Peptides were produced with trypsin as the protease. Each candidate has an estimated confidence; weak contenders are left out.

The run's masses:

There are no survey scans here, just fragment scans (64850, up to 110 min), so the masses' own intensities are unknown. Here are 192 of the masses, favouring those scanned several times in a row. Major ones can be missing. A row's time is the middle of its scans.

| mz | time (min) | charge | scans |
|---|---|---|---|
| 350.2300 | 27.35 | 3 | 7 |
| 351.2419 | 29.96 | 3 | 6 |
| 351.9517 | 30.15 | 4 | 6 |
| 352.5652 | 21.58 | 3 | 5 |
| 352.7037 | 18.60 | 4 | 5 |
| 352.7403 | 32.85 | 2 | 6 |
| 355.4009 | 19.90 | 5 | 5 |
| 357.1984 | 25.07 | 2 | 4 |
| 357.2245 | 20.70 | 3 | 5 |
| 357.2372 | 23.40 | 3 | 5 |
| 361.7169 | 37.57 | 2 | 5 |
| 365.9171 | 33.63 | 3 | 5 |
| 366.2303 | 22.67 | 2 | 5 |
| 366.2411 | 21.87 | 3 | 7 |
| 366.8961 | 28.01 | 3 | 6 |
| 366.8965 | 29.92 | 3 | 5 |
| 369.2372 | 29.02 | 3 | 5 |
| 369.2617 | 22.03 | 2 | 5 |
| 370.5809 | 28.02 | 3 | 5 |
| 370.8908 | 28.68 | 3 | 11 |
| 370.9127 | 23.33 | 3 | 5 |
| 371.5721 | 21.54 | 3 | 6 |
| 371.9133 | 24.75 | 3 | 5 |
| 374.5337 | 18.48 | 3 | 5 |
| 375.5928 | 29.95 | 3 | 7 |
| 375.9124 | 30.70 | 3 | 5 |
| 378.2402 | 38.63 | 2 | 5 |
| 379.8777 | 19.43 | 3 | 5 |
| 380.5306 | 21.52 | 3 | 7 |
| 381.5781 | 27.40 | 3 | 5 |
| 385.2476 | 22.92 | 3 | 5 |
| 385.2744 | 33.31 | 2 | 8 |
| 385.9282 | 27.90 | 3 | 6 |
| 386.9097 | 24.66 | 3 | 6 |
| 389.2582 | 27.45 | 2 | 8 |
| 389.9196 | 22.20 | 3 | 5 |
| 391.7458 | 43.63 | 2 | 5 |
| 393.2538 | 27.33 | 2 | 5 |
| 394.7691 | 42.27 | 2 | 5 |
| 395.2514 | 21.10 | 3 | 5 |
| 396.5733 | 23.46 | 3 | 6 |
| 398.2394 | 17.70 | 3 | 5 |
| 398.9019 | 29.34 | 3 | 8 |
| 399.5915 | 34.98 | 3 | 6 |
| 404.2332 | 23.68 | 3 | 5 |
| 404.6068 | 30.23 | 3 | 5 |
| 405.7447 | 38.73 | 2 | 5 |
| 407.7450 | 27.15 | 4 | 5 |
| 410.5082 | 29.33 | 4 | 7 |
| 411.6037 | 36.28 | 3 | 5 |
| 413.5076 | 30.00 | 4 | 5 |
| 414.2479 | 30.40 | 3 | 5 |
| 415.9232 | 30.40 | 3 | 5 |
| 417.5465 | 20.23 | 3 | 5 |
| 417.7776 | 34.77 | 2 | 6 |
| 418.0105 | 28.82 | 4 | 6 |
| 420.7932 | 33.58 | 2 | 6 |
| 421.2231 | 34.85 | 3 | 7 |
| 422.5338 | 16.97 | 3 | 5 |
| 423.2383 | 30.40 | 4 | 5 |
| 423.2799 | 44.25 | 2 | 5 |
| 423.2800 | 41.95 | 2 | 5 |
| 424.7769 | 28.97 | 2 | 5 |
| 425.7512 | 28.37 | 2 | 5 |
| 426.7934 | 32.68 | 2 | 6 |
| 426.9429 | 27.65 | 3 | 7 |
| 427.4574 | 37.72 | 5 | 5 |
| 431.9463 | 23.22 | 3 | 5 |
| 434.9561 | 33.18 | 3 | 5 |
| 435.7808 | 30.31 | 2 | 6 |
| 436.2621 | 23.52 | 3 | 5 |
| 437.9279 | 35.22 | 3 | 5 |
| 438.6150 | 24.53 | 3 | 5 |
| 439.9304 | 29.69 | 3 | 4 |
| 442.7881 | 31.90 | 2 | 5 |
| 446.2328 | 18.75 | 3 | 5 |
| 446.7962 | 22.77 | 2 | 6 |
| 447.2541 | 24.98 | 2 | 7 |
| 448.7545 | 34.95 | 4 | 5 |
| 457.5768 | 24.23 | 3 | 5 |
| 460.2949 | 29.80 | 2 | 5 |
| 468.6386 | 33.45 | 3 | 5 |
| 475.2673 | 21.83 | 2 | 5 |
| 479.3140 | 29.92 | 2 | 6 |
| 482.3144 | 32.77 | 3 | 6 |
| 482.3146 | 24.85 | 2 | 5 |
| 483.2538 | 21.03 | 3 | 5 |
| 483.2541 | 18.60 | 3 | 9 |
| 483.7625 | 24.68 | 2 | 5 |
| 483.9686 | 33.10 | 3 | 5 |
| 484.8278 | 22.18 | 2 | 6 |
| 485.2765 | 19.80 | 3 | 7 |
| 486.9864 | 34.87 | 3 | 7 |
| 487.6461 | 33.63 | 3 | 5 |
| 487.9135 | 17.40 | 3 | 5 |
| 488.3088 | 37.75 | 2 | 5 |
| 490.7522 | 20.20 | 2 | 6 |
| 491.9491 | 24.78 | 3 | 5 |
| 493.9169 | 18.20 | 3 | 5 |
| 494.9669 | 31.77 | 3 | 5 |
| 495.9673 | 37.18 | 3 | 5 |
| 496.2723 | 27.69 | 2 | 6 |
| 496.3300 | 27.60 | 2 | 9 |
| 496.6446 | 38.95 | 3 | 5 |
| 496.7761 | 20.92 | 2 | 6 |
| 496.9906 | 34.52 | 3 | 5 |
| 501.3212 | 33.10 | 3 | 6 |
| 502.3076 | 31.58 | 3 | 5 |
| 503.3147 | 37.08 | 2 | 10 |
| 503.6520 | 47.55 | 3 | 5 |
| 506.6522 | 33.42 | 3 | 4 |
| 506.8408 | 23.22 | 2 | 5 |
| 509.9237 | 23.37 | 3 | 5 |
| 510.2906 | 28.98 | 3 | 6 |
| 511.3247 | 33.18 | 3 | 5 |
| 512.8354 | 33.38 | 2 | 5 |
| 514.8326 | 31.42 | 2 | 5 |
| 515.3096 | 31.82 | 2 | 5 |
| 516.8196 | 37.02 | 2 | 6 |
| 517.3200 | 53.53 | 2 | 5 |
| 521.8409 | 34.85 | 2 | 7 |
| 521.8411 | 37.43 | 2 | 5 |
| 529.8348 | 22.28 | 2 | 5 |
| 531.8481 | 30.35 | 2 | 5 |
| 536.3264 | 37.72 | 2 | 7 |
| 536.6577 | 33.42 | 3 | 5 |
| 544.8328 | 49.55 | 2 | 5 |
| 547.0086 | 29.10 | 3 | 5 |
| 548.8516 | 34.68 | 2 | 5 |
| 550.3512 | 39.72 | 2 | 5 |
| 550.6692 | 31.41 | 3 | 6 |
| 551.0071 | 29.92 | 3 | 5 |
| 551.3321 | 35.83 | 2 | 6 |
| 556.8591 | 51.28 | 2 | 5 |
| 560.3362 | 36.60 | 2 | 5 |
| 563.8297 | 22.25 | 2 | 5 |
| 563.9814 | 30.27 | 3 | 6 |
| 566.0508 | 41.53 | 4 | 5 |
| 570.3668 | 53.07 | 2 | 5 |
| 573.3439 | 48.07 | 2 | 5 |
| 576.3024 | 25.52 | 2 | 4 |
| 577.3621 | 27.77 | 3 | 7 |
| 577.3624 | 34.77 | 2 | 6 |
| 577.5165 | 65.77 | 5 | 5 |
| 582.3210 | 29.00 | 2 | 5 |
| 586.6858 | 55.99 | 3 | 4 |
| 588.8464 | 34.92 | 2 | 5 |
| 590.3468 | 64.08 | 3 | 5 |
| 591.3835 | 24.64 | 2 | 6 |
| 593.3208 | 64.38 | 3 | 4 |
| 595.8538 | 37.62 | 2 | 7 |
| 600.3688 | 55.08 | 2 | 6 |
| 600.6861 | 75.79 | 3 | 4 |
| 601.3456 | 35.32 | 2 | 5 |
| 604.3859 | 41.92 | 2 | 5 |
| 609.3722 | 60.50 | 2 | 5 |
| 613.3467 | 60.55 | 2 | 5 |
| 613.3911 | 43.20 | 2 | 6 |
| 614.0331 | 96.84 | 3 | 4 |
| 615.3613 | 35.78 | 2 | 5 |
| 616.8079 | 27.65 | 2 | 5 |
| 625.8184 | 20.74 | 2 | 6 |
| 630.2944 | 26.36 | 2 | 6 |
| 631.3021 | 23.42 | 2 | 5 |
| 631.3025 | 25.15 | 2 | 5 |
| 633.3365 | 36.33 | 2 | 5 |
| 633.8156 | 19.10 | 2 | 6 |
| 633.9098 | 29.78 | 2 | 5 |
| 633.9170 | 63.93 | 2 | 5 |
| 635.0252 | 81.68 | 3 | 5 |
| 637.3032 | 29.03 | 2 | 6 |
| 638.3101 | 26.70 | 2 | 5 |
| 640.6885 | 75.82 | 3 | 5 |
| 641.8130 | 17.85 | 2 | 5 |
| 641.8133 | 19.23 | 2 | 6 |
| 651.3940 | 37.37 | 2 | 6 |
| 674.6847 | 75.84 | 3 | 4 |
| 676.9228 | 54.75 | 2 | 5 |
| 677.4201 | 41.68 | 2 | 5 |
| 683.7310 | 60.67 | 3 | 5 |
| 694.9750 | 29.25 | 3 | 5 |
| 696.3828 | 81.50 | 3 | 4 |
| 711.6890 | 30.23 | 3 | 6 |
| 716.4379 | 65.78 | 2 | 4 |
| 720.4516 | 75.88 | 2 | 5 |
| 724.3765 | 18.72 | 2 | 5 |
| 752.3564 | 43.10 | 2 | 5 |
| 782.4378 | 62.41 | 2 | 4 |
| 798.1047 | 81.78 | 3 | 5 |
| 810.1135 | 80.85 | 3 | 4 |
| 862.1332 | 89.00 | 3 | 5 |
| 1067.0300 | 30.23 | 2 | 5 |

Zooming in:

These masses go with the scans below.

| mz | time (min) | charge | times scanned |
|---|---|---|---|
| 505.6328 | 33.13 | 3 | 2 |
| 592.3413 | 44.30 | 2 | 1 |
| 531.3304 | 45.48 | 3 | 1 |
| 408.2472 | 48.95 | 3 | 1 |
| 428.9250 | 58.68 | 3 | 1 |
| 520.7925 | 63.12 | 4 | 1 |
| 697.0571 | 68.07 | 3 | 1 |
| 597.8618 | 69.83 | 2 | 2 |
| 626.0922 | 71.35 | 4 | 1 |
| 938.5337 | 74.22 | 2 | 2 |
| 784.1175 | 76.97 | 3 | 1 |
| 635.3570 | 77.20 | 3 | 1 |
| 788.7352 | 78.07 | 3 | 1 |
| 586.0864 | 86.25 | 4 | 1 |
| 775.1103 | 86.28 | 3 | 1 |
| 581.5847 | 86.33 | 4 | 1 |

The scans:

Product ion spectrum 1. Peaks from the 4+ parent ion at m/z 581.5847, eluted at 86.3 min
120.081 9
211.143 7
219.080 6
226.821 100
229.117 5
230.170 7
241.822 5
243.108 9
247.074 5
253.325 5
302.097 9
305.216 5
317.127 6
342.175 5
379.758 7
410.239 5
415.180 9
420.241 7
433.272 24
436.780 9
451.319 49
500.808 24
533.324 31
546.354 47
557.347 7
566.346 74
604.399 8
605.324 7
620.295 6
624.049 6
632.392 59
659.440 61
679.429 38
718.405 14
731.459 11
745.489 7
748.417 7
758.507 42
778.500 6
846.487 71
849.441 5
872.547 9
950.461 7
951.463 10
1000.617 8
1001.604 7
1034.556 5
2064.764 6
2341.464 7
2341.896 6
ID: [TMTpro]-QLLVNQLGEDMVLDK[TMTpro] [firm]
Matched peaks: 566.346: y2; 659.440: b3; 451.319: y1; 546.354: b2; 758.507: b4; 679.429: y3; 433.272: b1; 415.180: int(LGED); 872.547: b5; 243.108: int(NQ); 302.097: int(GED); 1000.617: b6; 778.500: y4; 219.080: int(DM-CO); 247.074: int(DM); 305.216: intact tag; 229.117: int(LD); 342.175: int(VNQ)

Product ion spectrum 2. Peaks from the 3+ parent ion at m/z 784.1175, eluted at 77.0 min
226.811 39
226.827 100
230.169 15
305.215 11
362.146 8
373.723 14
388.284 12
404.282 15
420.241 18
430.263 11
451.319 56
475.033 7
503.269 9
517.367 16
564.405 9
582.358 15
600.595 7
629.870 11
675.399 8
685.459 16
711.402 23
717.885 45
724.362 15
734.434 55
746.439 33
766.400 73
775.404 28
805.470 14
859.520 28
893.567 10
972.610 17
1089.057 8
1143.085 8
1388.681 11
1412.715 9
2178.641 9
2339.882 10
ID: [TMTpro]-DVGVAIIGQTSSLAPADK[TMTpro] [good]
Matched peaks: 451.319: y1; 734.434: y4; 746.439: b5; 859.520: b6; 420.241: b1; 972.610: b7; 805.470: y5; 305.215: intact tag; 675.399: b4

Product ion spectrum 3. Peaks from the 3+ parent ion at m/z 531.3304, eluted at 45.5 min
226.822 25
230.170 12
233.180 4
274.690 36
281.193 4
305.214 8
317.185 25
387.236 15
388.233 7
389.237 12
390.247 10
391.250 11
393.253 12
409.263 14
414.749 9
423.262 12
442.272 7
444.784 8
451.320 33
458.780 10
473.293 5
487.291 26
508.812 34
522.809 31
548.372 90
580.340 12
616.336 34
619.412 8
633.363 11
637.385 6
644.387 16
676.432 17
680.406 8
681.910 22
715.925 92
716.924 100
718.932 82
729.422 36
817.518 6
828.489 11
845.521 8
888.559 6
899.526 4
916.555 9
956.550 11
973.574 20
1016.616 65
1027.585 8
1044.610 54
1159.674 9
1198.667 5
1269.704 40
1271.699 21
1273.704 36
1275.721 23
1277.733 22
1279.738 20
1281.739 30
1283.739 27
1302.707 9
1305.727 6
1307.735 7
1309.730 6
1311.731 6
ID: [TMTpro]-GRDLVAGAPK[TMTpro] [firm]
Matched peaks: 548.372: y2; 1016.616: a8; 1044.610: b8; 274.690: y2^2; 729.422: b4-NH3; 616.336: b3-NH3; 451.320: y1; 522.809: b8^2; 487.291: b7^2; 317.185: b3^2; 973.574: b7; 676.432: y4; 423.262: b5^2; 828.489: b5-NH3; 956.550: b7-NH3; 633.363: b3; 458.780: b6^2; 414.749: b5-NH3^2; 916.555: b6; 1027.585: b8-NH3; 619.412: y3; 305.214: intact tag; 845.521: b5; 817.518: a5; 888.559: a6; 899.526: b6-NH3

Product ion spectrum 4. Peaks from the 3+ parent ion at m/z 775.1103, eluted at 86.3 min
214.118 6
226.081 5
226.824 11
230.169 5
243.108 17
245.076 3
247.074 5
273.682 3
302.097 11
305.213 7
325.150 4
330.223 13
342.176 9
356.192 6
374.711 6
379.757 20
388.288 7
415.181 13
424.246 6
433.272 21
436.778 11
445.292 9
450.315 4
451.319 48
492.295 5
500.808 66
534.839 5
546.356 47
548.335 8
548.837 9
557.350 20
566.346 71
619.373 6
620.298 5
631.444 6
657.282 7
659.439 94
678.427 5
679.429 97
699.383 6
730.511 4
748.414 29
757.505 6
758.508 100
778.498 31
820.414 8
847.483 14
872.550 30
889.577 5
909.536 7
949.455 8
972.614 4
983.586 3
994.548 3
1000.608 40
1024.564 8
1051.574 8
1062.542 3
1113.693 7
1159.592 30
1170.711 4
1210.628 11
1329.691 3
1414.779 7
The same neutral mass as scan 1, in a different charge state and at about the same time. Recurring here: scan 1's b3, b4, b5, b6, y1, y2, y3 and y4.
ID: [TMTpro]-QLLVNQLGEDMVLDK[TMTpro] [firm]
Matched peaks: 758.508: b4; 679.429: y3; 659.439: b3; 566.346: y2; 451.319: y1; 546.356: b2; 1000.608: b6; 778.498: y4; 872.550: b5; 433.272: b1; 243.108: int(NQ); 415.181: int(LGED); 302.097: int(GED); 1210.628: y8; 342.176: int(VNQ); 1024.564: y6; 548.335: y2-H2O; 1113.693: b7; 909.536: y5; 305.213: intact tag; 1414.779: b10; 356.192: int(NQL); 214.118: int(VN); 631.444: a3; 247.074: int(DM); 730.511: a4; 1170.711: b8; 972.614: a6; 245.076: int(ED); 983.586: b6-NH3
Another precursor seems to contribute: [TMTpro]-ATAAEVFGLPLETVTSEQR [z=3] - 619.373: b4; 620.298: y5; 748.414: b5; 820.414: y7; 847.483: b6; 949.455: y8; 994.548: b7; 1051.574: b8; 1062.542: y9; 1159.592: y10; 1329.691: y12

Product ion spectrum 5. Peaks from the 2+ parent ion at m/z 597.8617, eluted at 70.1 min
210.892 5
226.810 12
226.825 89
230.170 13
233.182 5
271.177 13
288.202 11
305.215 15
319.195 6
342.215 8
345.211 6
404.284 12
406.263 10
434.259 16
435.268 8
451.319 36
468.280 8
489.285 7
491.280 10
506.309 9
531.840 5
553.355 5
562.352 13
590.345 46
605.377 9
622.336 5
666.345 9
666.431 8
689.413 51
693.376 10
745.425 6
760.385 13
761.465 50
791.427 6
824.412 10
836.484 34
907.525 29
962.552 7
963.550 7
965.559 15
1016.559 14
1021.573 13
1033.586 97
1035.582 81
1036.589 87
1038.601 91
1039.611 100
ID: [TMTpro]-EGVVFALR [firm]
Matched peaks: 689.413: b4; 761.465: y7; 590.345: b3; 836.484: b5; 907.525: b6; 434.259: b1; 305.215: intact tag; 562.352: a3; 271.177: y2-NH3; 288.202: y2; 406.263: a1; 491.280: b2; 506.309: y4; 605.377: y5; 342.215: y3-NH3; 489.285: y4-NH3

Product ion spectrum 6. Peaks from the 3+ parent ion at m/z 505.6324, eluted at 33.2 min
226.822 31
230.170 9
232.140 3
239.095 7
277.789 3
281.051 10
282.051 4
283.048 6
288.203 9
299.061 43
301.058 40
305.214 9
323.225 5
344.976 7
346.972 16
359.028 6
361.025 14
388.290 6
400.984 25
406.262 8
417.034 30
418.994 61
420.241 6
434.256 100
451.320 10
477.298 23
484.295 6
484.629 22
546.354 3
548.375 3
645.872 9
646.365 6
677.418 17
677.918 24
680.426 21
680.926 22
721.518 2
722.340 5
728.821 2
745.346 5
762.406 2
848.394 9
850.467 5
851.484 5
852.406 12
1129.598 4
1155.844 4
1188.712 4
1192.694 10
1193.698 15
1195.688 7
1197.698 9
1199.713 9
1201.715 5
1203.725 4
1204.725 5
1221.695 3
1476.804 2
ID: no confident match

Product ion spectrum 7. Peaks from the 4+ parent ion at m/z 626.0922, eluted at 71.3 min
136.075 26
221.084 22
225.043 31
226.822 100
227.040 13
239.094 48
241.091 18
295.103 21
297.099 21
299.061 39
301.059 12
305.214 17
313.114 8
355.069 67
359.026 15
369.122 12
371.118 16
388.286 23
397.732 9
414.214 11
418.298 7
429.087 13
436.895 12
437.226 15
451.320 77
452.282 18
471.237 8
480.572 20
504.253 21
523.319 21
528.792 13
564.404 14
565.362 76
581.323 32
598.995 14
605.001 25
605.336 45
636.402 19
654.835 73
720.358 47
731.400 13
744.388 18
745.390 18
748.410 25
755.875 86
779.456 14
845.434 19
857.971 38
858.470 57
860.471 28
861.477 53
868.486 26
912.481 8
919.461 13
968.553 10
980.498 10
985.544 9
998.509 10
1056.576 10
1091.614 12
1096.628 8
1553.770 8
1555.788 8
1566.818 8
ID: [TMTpro]-FALPDHAHDMAIVDVNK[TMTpro] [firm]
Matched peaks: 755.875: b11^2; 451.320: y1; 565.362: y2; 654.835: b9^2; 720.358: b10^2; 523.319: b2; 504.253: b11^3; 480.572: b10^3; 636.402: b3; 452.282: b1; 305.214: intact tag; 437.226: b9^3 M+1; 779.456: y4; 528.792: b7^2; 919.461: b14^2; 436.895: b9^3; 1056.576: b7; 985.544: b6

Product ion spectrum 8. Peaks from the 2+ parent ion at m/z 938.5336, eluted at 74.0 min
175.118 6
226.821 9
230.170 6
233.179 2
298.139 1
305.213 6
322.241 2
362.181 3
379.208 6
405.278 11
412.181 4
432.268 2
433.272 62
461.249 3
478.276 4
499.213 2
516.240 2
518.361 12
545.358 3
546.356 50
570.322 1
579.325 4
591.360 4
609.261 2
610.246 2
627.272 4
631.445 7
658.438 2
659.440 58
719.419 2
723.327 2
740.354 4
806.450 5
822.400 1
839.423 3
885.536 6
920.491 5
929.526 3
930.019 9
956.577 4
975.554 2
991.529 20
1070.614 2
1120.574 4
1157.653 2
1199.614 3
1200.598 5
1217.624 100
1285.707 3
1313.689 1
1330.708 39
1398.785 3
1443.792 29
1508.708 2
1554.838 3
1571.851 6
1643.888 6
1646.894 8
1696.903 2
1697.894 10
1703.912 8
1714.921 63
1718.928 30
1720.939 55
ID: [TMTpro]-QILPEANSQIVGFR [firm]
Matched peaks: 1217.624: y11; 433.272: b1; 659.440: b3; 546.356: b2; 1330.708: y12; 1443.792: y13; 991.529: y9; 518.361: a2; 405.278: a1; 930.019: precursor-NH3^2; 631.445: a3; 305.213: intact tag; 885.536: b5; 175.118: y1; 379.208: y3; 920.491: y8; 1200.598: y11-NH3; 806.450: y7; 1120.574: y10; 478.276: y4; 627.272: int(PEANSQ); 412.181: int(PEAN); 591.360: y5; 956.577: b6; 929.526: precursor-H2O^2; 1285.707: b9; 1398.785: b10; 362.181: y3-NH3; 461.249: y4-NH3; 1199.614: y11-H2O; 719.419: y6; 1070.614: b7; 1157.653: b8; 499.213: int(PEANS); 298.139: int(PEA); 1313.689: y12-NH3

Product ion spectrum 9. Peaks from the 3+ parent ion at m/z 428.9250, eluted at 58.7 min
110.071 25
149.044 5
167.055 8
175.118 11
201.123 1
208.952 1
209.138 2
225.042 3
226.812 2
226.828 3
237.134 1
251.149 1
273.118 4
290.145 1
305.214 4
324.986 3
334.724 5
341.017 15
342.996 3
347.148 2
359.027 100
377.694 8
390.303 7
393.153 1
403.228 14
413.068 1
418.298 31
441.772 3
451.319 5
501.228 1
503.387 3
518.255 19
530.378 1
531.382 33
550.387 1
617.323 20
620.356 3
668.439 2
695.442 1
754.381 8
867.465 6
ID: [TMTpro]-IIHVDIDR [firm]
Matched peaks: 531.382: b2; 418.298: b1; 110.071: imm H; 617.323: y5; 518.255: y4; 403.228: y3; 175.118: y1; 754.381: y6; 377.694: y6^2; 390.303: a1; 867.465: y7; 334.724: b3^2; 273.118: y2-NH3; 305.214: intact tag; 441.772: b5^2; 503.387: a2; 209.138: int(HV-CO); 668.439: b3; 251.149: int(IH); 237.134: int(HV); 290.145: y2; 501.228: y4-NH3

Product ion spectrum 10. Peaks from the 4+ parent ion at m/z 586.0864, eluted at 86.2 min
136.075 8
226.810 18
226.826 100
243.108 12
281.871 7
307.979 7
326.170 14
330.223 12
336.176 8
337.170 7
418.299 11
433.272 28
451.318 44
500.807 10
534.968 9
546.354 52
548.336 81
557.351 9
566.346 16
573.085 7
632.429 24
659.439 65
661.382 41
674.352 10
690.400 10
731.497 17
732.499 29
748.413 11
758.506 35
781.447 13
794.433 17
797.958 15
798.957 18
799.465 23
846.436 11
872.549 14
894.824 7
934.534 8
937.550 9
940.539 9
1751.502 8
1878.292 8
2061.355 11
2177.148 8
ID: [TMTpro]-QLLVNQLGEDM[Oxidation]VLDK[TMTpro] selected as M+2 [firm]
Matched peaks: 548.336: y2-H2O; 659.439: b3; 546.354: b2; 451.318: y1; 758.506: b4; 433.272: b1; 566.346: y2; 872.549: b5

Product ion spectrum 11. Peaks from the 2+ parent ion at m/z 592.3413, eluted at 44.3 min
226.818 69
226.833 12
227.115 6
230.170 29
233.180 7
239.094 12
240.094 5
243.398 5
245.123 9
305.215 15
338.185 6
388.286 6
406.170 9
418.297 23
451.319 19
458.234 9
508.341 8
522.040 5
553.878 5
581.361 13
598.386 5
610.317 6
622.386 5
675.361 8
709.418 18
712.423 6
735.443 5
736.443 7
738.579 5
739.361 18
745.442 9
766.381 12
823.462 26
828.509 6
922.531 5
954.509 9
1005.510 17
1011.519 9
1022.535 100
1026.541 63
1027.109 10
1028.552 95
ID: [TMTpro]-LYQNVSR [firm]
Matched peaks: 823.462: b4; 418.297: b1; 709.418: b3; 305.215: intact tag; 581.361: b2; 766.381: y6; 458.234: y4-NH3; 245.123: y2-NH3; 922.531: b5

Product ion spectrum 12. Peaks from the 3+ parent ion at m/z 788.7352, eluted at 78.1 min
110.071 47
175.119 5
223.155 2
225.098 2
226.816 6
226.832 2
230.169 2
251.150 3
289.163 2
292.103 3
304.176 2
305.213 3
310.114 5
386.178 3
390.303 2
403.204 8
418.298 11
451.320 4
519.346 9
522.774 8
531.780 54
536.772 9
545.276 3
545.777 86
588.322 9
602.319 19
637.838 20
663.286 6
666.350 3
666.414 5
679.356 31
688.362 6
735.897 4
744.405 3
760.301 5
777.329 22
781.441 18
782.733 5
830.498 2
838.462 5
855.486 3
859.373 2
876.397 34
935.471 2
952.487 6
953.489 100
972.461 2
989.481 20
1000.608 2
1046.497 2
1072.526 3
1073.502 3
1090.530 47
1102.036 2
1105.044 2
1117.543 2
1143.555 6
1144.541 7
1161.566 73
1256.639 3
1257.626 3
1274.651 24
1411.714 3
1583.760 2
ID: [TMTpro]-LTFDGDHLATIVNMENNR [firm]
Matched peaks: 953.489: b6; 545.777: b7^2; 1161.566: y10; 110.071: imm H; 876.397: y7; 679.356: b10-H2O^2; 777.329: y6; 989.481: y8; 637.838: b9^2; 602.319: b8^2; 781.441: b4; 418.298: b1; 519.346: b2; 536.772: b7-H2O^2; 403.204: y3; 1144.541: y10-NH3; 663.286: y5; 688.362: b10^2; 1143.555: y10-H2O; 310.114: int(GDH); 782.733: precursor-H2O^3; 838.462: b5; 175.119: y1; 666.414: b3; 760.301: y6-NH3; 735.897: b11-H2O^2; 1073.502: y9-NH3; 1411.714: y12; 305.213: intact tag; 251.150: int(HL); 1257.626: y11-NH3; 386.178: y3-NH3; 390.303: a1; 935.471: b6-H2O; 1583.760: y14; 972.461: y8-NH3; 223.155: int(HL-CO); 289.163: y2; 859.373: y7-NH3

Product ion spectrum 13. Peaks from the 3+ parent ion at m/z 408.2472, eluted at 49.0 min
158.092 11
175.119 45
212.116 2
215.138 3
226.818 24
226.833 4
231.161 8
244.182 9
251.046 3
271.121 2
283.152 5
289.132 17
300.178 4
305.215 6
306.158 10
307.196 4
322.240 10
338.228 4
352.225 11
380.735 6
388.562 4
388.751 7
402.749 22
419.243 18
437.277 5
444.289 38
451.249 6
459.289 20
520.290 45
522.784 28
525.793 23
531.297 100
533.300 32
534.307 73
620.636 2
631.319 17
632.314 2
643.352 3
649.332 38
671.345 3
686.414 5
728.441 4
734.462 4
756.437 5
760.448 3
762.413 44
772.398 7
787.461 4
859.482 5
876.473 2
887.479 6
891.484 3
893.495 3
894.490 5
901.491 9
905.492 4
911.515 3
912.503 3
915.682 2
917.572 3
ID: [TMTpro]-RIETLMR [firm]
Matched peaks: 175.119: y1; 520.290: y4; 762.413: y6; 649.332: y5; 402.749: b4^2; 459.289: b5^2; 419.243: y3; 289.132: y2-NH3; 631.319: y5-H2O; 158.092: y1-NH3; 352.225: b3^2; 306.158: y2; 231.161: b1^2; 305.215: intact tag; 686.414: b3-NH3; 787.461: b4-NH3; 215.138: int(TL); 917.572: b5

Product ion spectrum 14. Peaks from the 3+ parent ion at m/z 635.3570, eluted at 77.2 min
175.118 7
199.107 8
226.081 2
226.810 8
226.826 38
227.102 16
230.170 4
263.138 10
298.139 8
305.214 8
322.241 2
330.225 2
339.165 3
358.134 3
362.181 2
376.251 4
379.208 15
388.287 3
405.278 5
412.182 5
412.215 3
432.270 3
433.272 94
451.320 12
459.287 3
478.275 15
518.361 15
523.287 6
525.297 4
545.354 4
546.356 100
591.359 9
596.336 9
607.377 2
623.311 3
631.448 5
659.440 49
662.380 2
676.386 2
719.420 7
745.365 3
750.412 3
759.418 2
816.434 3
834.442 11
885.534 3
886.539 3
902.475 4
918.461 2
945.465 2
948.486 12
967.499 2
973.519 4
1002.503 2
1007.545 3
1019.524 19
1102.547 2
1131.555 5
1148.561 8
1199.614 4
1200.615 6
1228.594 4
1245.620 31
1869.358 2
Compared with scan 8, this peptide measures about 28.00 Da heavier. The peaks in common include that scan's b2, b3, b5, y1, y3, y4, y5 and y6. Shifted by that mass: that scan's y7 to 834.442, y8 to 948.486, y9 to 1019.524, y10 to 1148.561, y11 to 1245.620.
ID: [TMTpro]-QILPEANS[Formyl]QIVGFR [good]
Matched peaks: 546.356: b2; 433.272: b1; 659.440: b3; 1245.620: y11; 1019.524: y9; 227.102: int(PE); 518.361: a2; 478.275: y4; 379.208: y3; 948.486: y8; 834.442: y7; 591.359: y5; 1148.561: y10; 298.139: int(PEA); 199.107: int(PE-CO); 305.214: intact tag; 719.420: y6; 175.118: y1; 405.278: a1; 631.448: a3; 412.182: int(PEAN); 1228.594: y11-NH3; 816.434: y7-H2O; 623.311: y11^2; 358.134: int(NS[Formyl]Q); 886.539: b5 M+1; 885.534: b5; 362.181: y3-NH3; 1002.503: y9-NH3

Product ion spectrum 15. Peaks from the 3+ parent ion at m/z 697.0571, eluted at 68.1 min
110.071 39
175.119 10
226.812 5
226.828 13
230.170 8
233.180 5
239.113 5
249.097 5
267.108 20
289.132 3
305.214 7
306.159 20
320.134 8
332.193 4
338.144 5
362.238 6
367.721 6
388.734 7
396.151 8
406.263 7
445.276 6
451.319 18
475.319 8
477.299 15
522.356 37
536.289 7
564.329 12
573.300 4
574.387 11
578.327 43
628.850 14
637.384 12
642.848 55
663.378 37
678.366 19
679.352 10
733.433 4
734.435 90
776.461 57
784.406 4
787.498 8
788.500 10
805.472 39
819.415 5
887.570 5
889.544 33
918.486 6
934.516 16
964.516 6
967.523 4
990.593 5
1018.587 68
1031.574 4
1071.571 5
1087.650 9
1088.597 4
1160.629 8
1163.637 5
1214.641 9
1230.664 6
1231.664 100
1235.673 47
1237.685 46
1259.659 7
ID: [TMTpro]-TAWLLEHEAPDAK[TMTpro] [firm]
Matched peaks: 734.435: y4; 1018.587: b6; 776.461: b4; 642.848: b8^2; 578.327: b7^2; 110.071: imm H; 805.472: y5; 663.378: b3; 522.356: y2; 889.544: b5; 267.108: int(EH); 678.366: b9^2; 451.319: y1; 934.516: y6; 477.299: b2; 637.384: y3; 396.151: int(EHE); 320.134: int(HEA-H2O); 406.263: b1; 536.289: y7^2; 305.214: intact tag; 367.721: y4^2; 249.097: int(EH-H2O); 1071.571: y7; 338.144: int(HEA); 990.593: a6; 239.113: int(EH-CO); 784.406: b11^2

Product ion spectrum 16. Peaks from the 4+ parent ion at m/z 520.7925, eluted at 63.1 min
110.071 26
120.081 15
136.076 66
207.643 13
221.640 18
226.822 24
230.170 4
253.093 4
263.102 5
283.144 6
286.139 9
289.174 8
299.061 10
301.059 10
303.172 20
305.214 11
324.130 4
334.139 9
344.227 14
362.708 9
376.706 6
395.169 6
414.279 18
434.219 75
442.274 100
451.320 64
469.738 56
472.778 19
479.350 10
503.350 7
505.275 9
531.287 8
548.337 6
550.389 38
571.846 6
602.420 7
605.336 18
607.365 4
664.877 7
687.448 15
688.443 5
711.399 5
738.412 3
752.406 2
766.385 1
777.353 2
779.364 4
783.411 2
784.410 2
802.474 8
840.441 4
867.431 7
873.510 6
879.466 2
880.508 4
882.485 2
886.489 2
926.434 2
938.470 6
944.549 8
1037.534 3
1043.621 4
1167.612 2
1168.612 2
ID: [TMTpro]-HYFDAVVAADHVK[TMTpro] [firm]
Matched peaks: 442.274: b1; 434.219: b4^2; 136.076: imm Y; 451.320: y1; 469.738: b5^2; 550.389: y2; 110.071: imm H; 303.172: b2^2; 472.778: y6^2; 414.279: a1; 605.336: b2; 221.640: b1^2; 120.081: imm F; 687.448: y3; 344.227: y3^2; 305.214: intact tag; 334.139: int(FDA); 286.139: int(DAV); 944.549: y6; 802.474: y4; 867.431: b4; 664.877: y10^2; 873.510: y5; 395.169: int(AADH); 376.706: b3^2; 571.846: y8^2; 938.470: b5; 263.102: int(FD); 324.130: int(ADH); 253.093: int(DH); 1043.621: y7; 607.365: y9^2; 738.412: y11^2; 1037.534: b6; 752.406: b3

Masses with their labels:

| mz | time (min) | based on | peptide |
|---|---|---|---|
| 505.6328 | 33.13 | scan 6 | unknown |
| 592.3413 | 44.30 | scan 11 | [TMTpro]-LYQNVSR |
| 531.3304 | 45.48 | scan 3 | [TMTpro]-GRDLVAGAPK[TMTpro] |
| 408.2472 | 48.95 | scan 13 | [TMTpro]-RIETLMR |
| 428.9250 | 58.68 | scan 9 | [TMTpro]-IIHVDIDR |
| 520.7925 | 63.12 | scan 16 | [TMTpro]-HYFDAVVAADHVK[TMTpro] |
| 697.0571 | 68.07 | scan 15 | [TMTpro]-TAWLLEHEAPDAK[TMTpro] |
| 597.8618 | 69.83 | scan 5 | [TMTpro]-EGVVFALR |
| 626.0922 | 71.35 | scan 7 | [TMTpro]-FALPDHAHDMAIVDVNK[TMTpro] |
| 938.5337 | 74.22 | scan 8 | [TMTpro]-QILPEANSQIVGFR |
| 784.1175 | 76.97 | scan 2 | [TMTpro]-DVGVAIIGQTSSLAPADK[TMTpro] |
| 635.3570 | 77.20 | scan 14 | [TMTpro]-QILPEANS[Formyl]QIVGFR |
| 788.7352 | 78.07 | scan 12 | [TMTpro]-LTFDGDHLATIVNMENNR |
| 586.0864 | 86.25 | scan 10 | [TMTpro]-QLLVNQLGEDM[Oxidation]VLDK[TMTpro] selected as M+2 |
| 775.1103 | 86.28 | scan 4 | [TMTpro]-QLLVNQLGEDMVLDK[TMTpro] |
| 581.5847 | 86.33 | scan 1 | [TMTpro]-QLLVNQLGEDMVLDK[TMTpro] |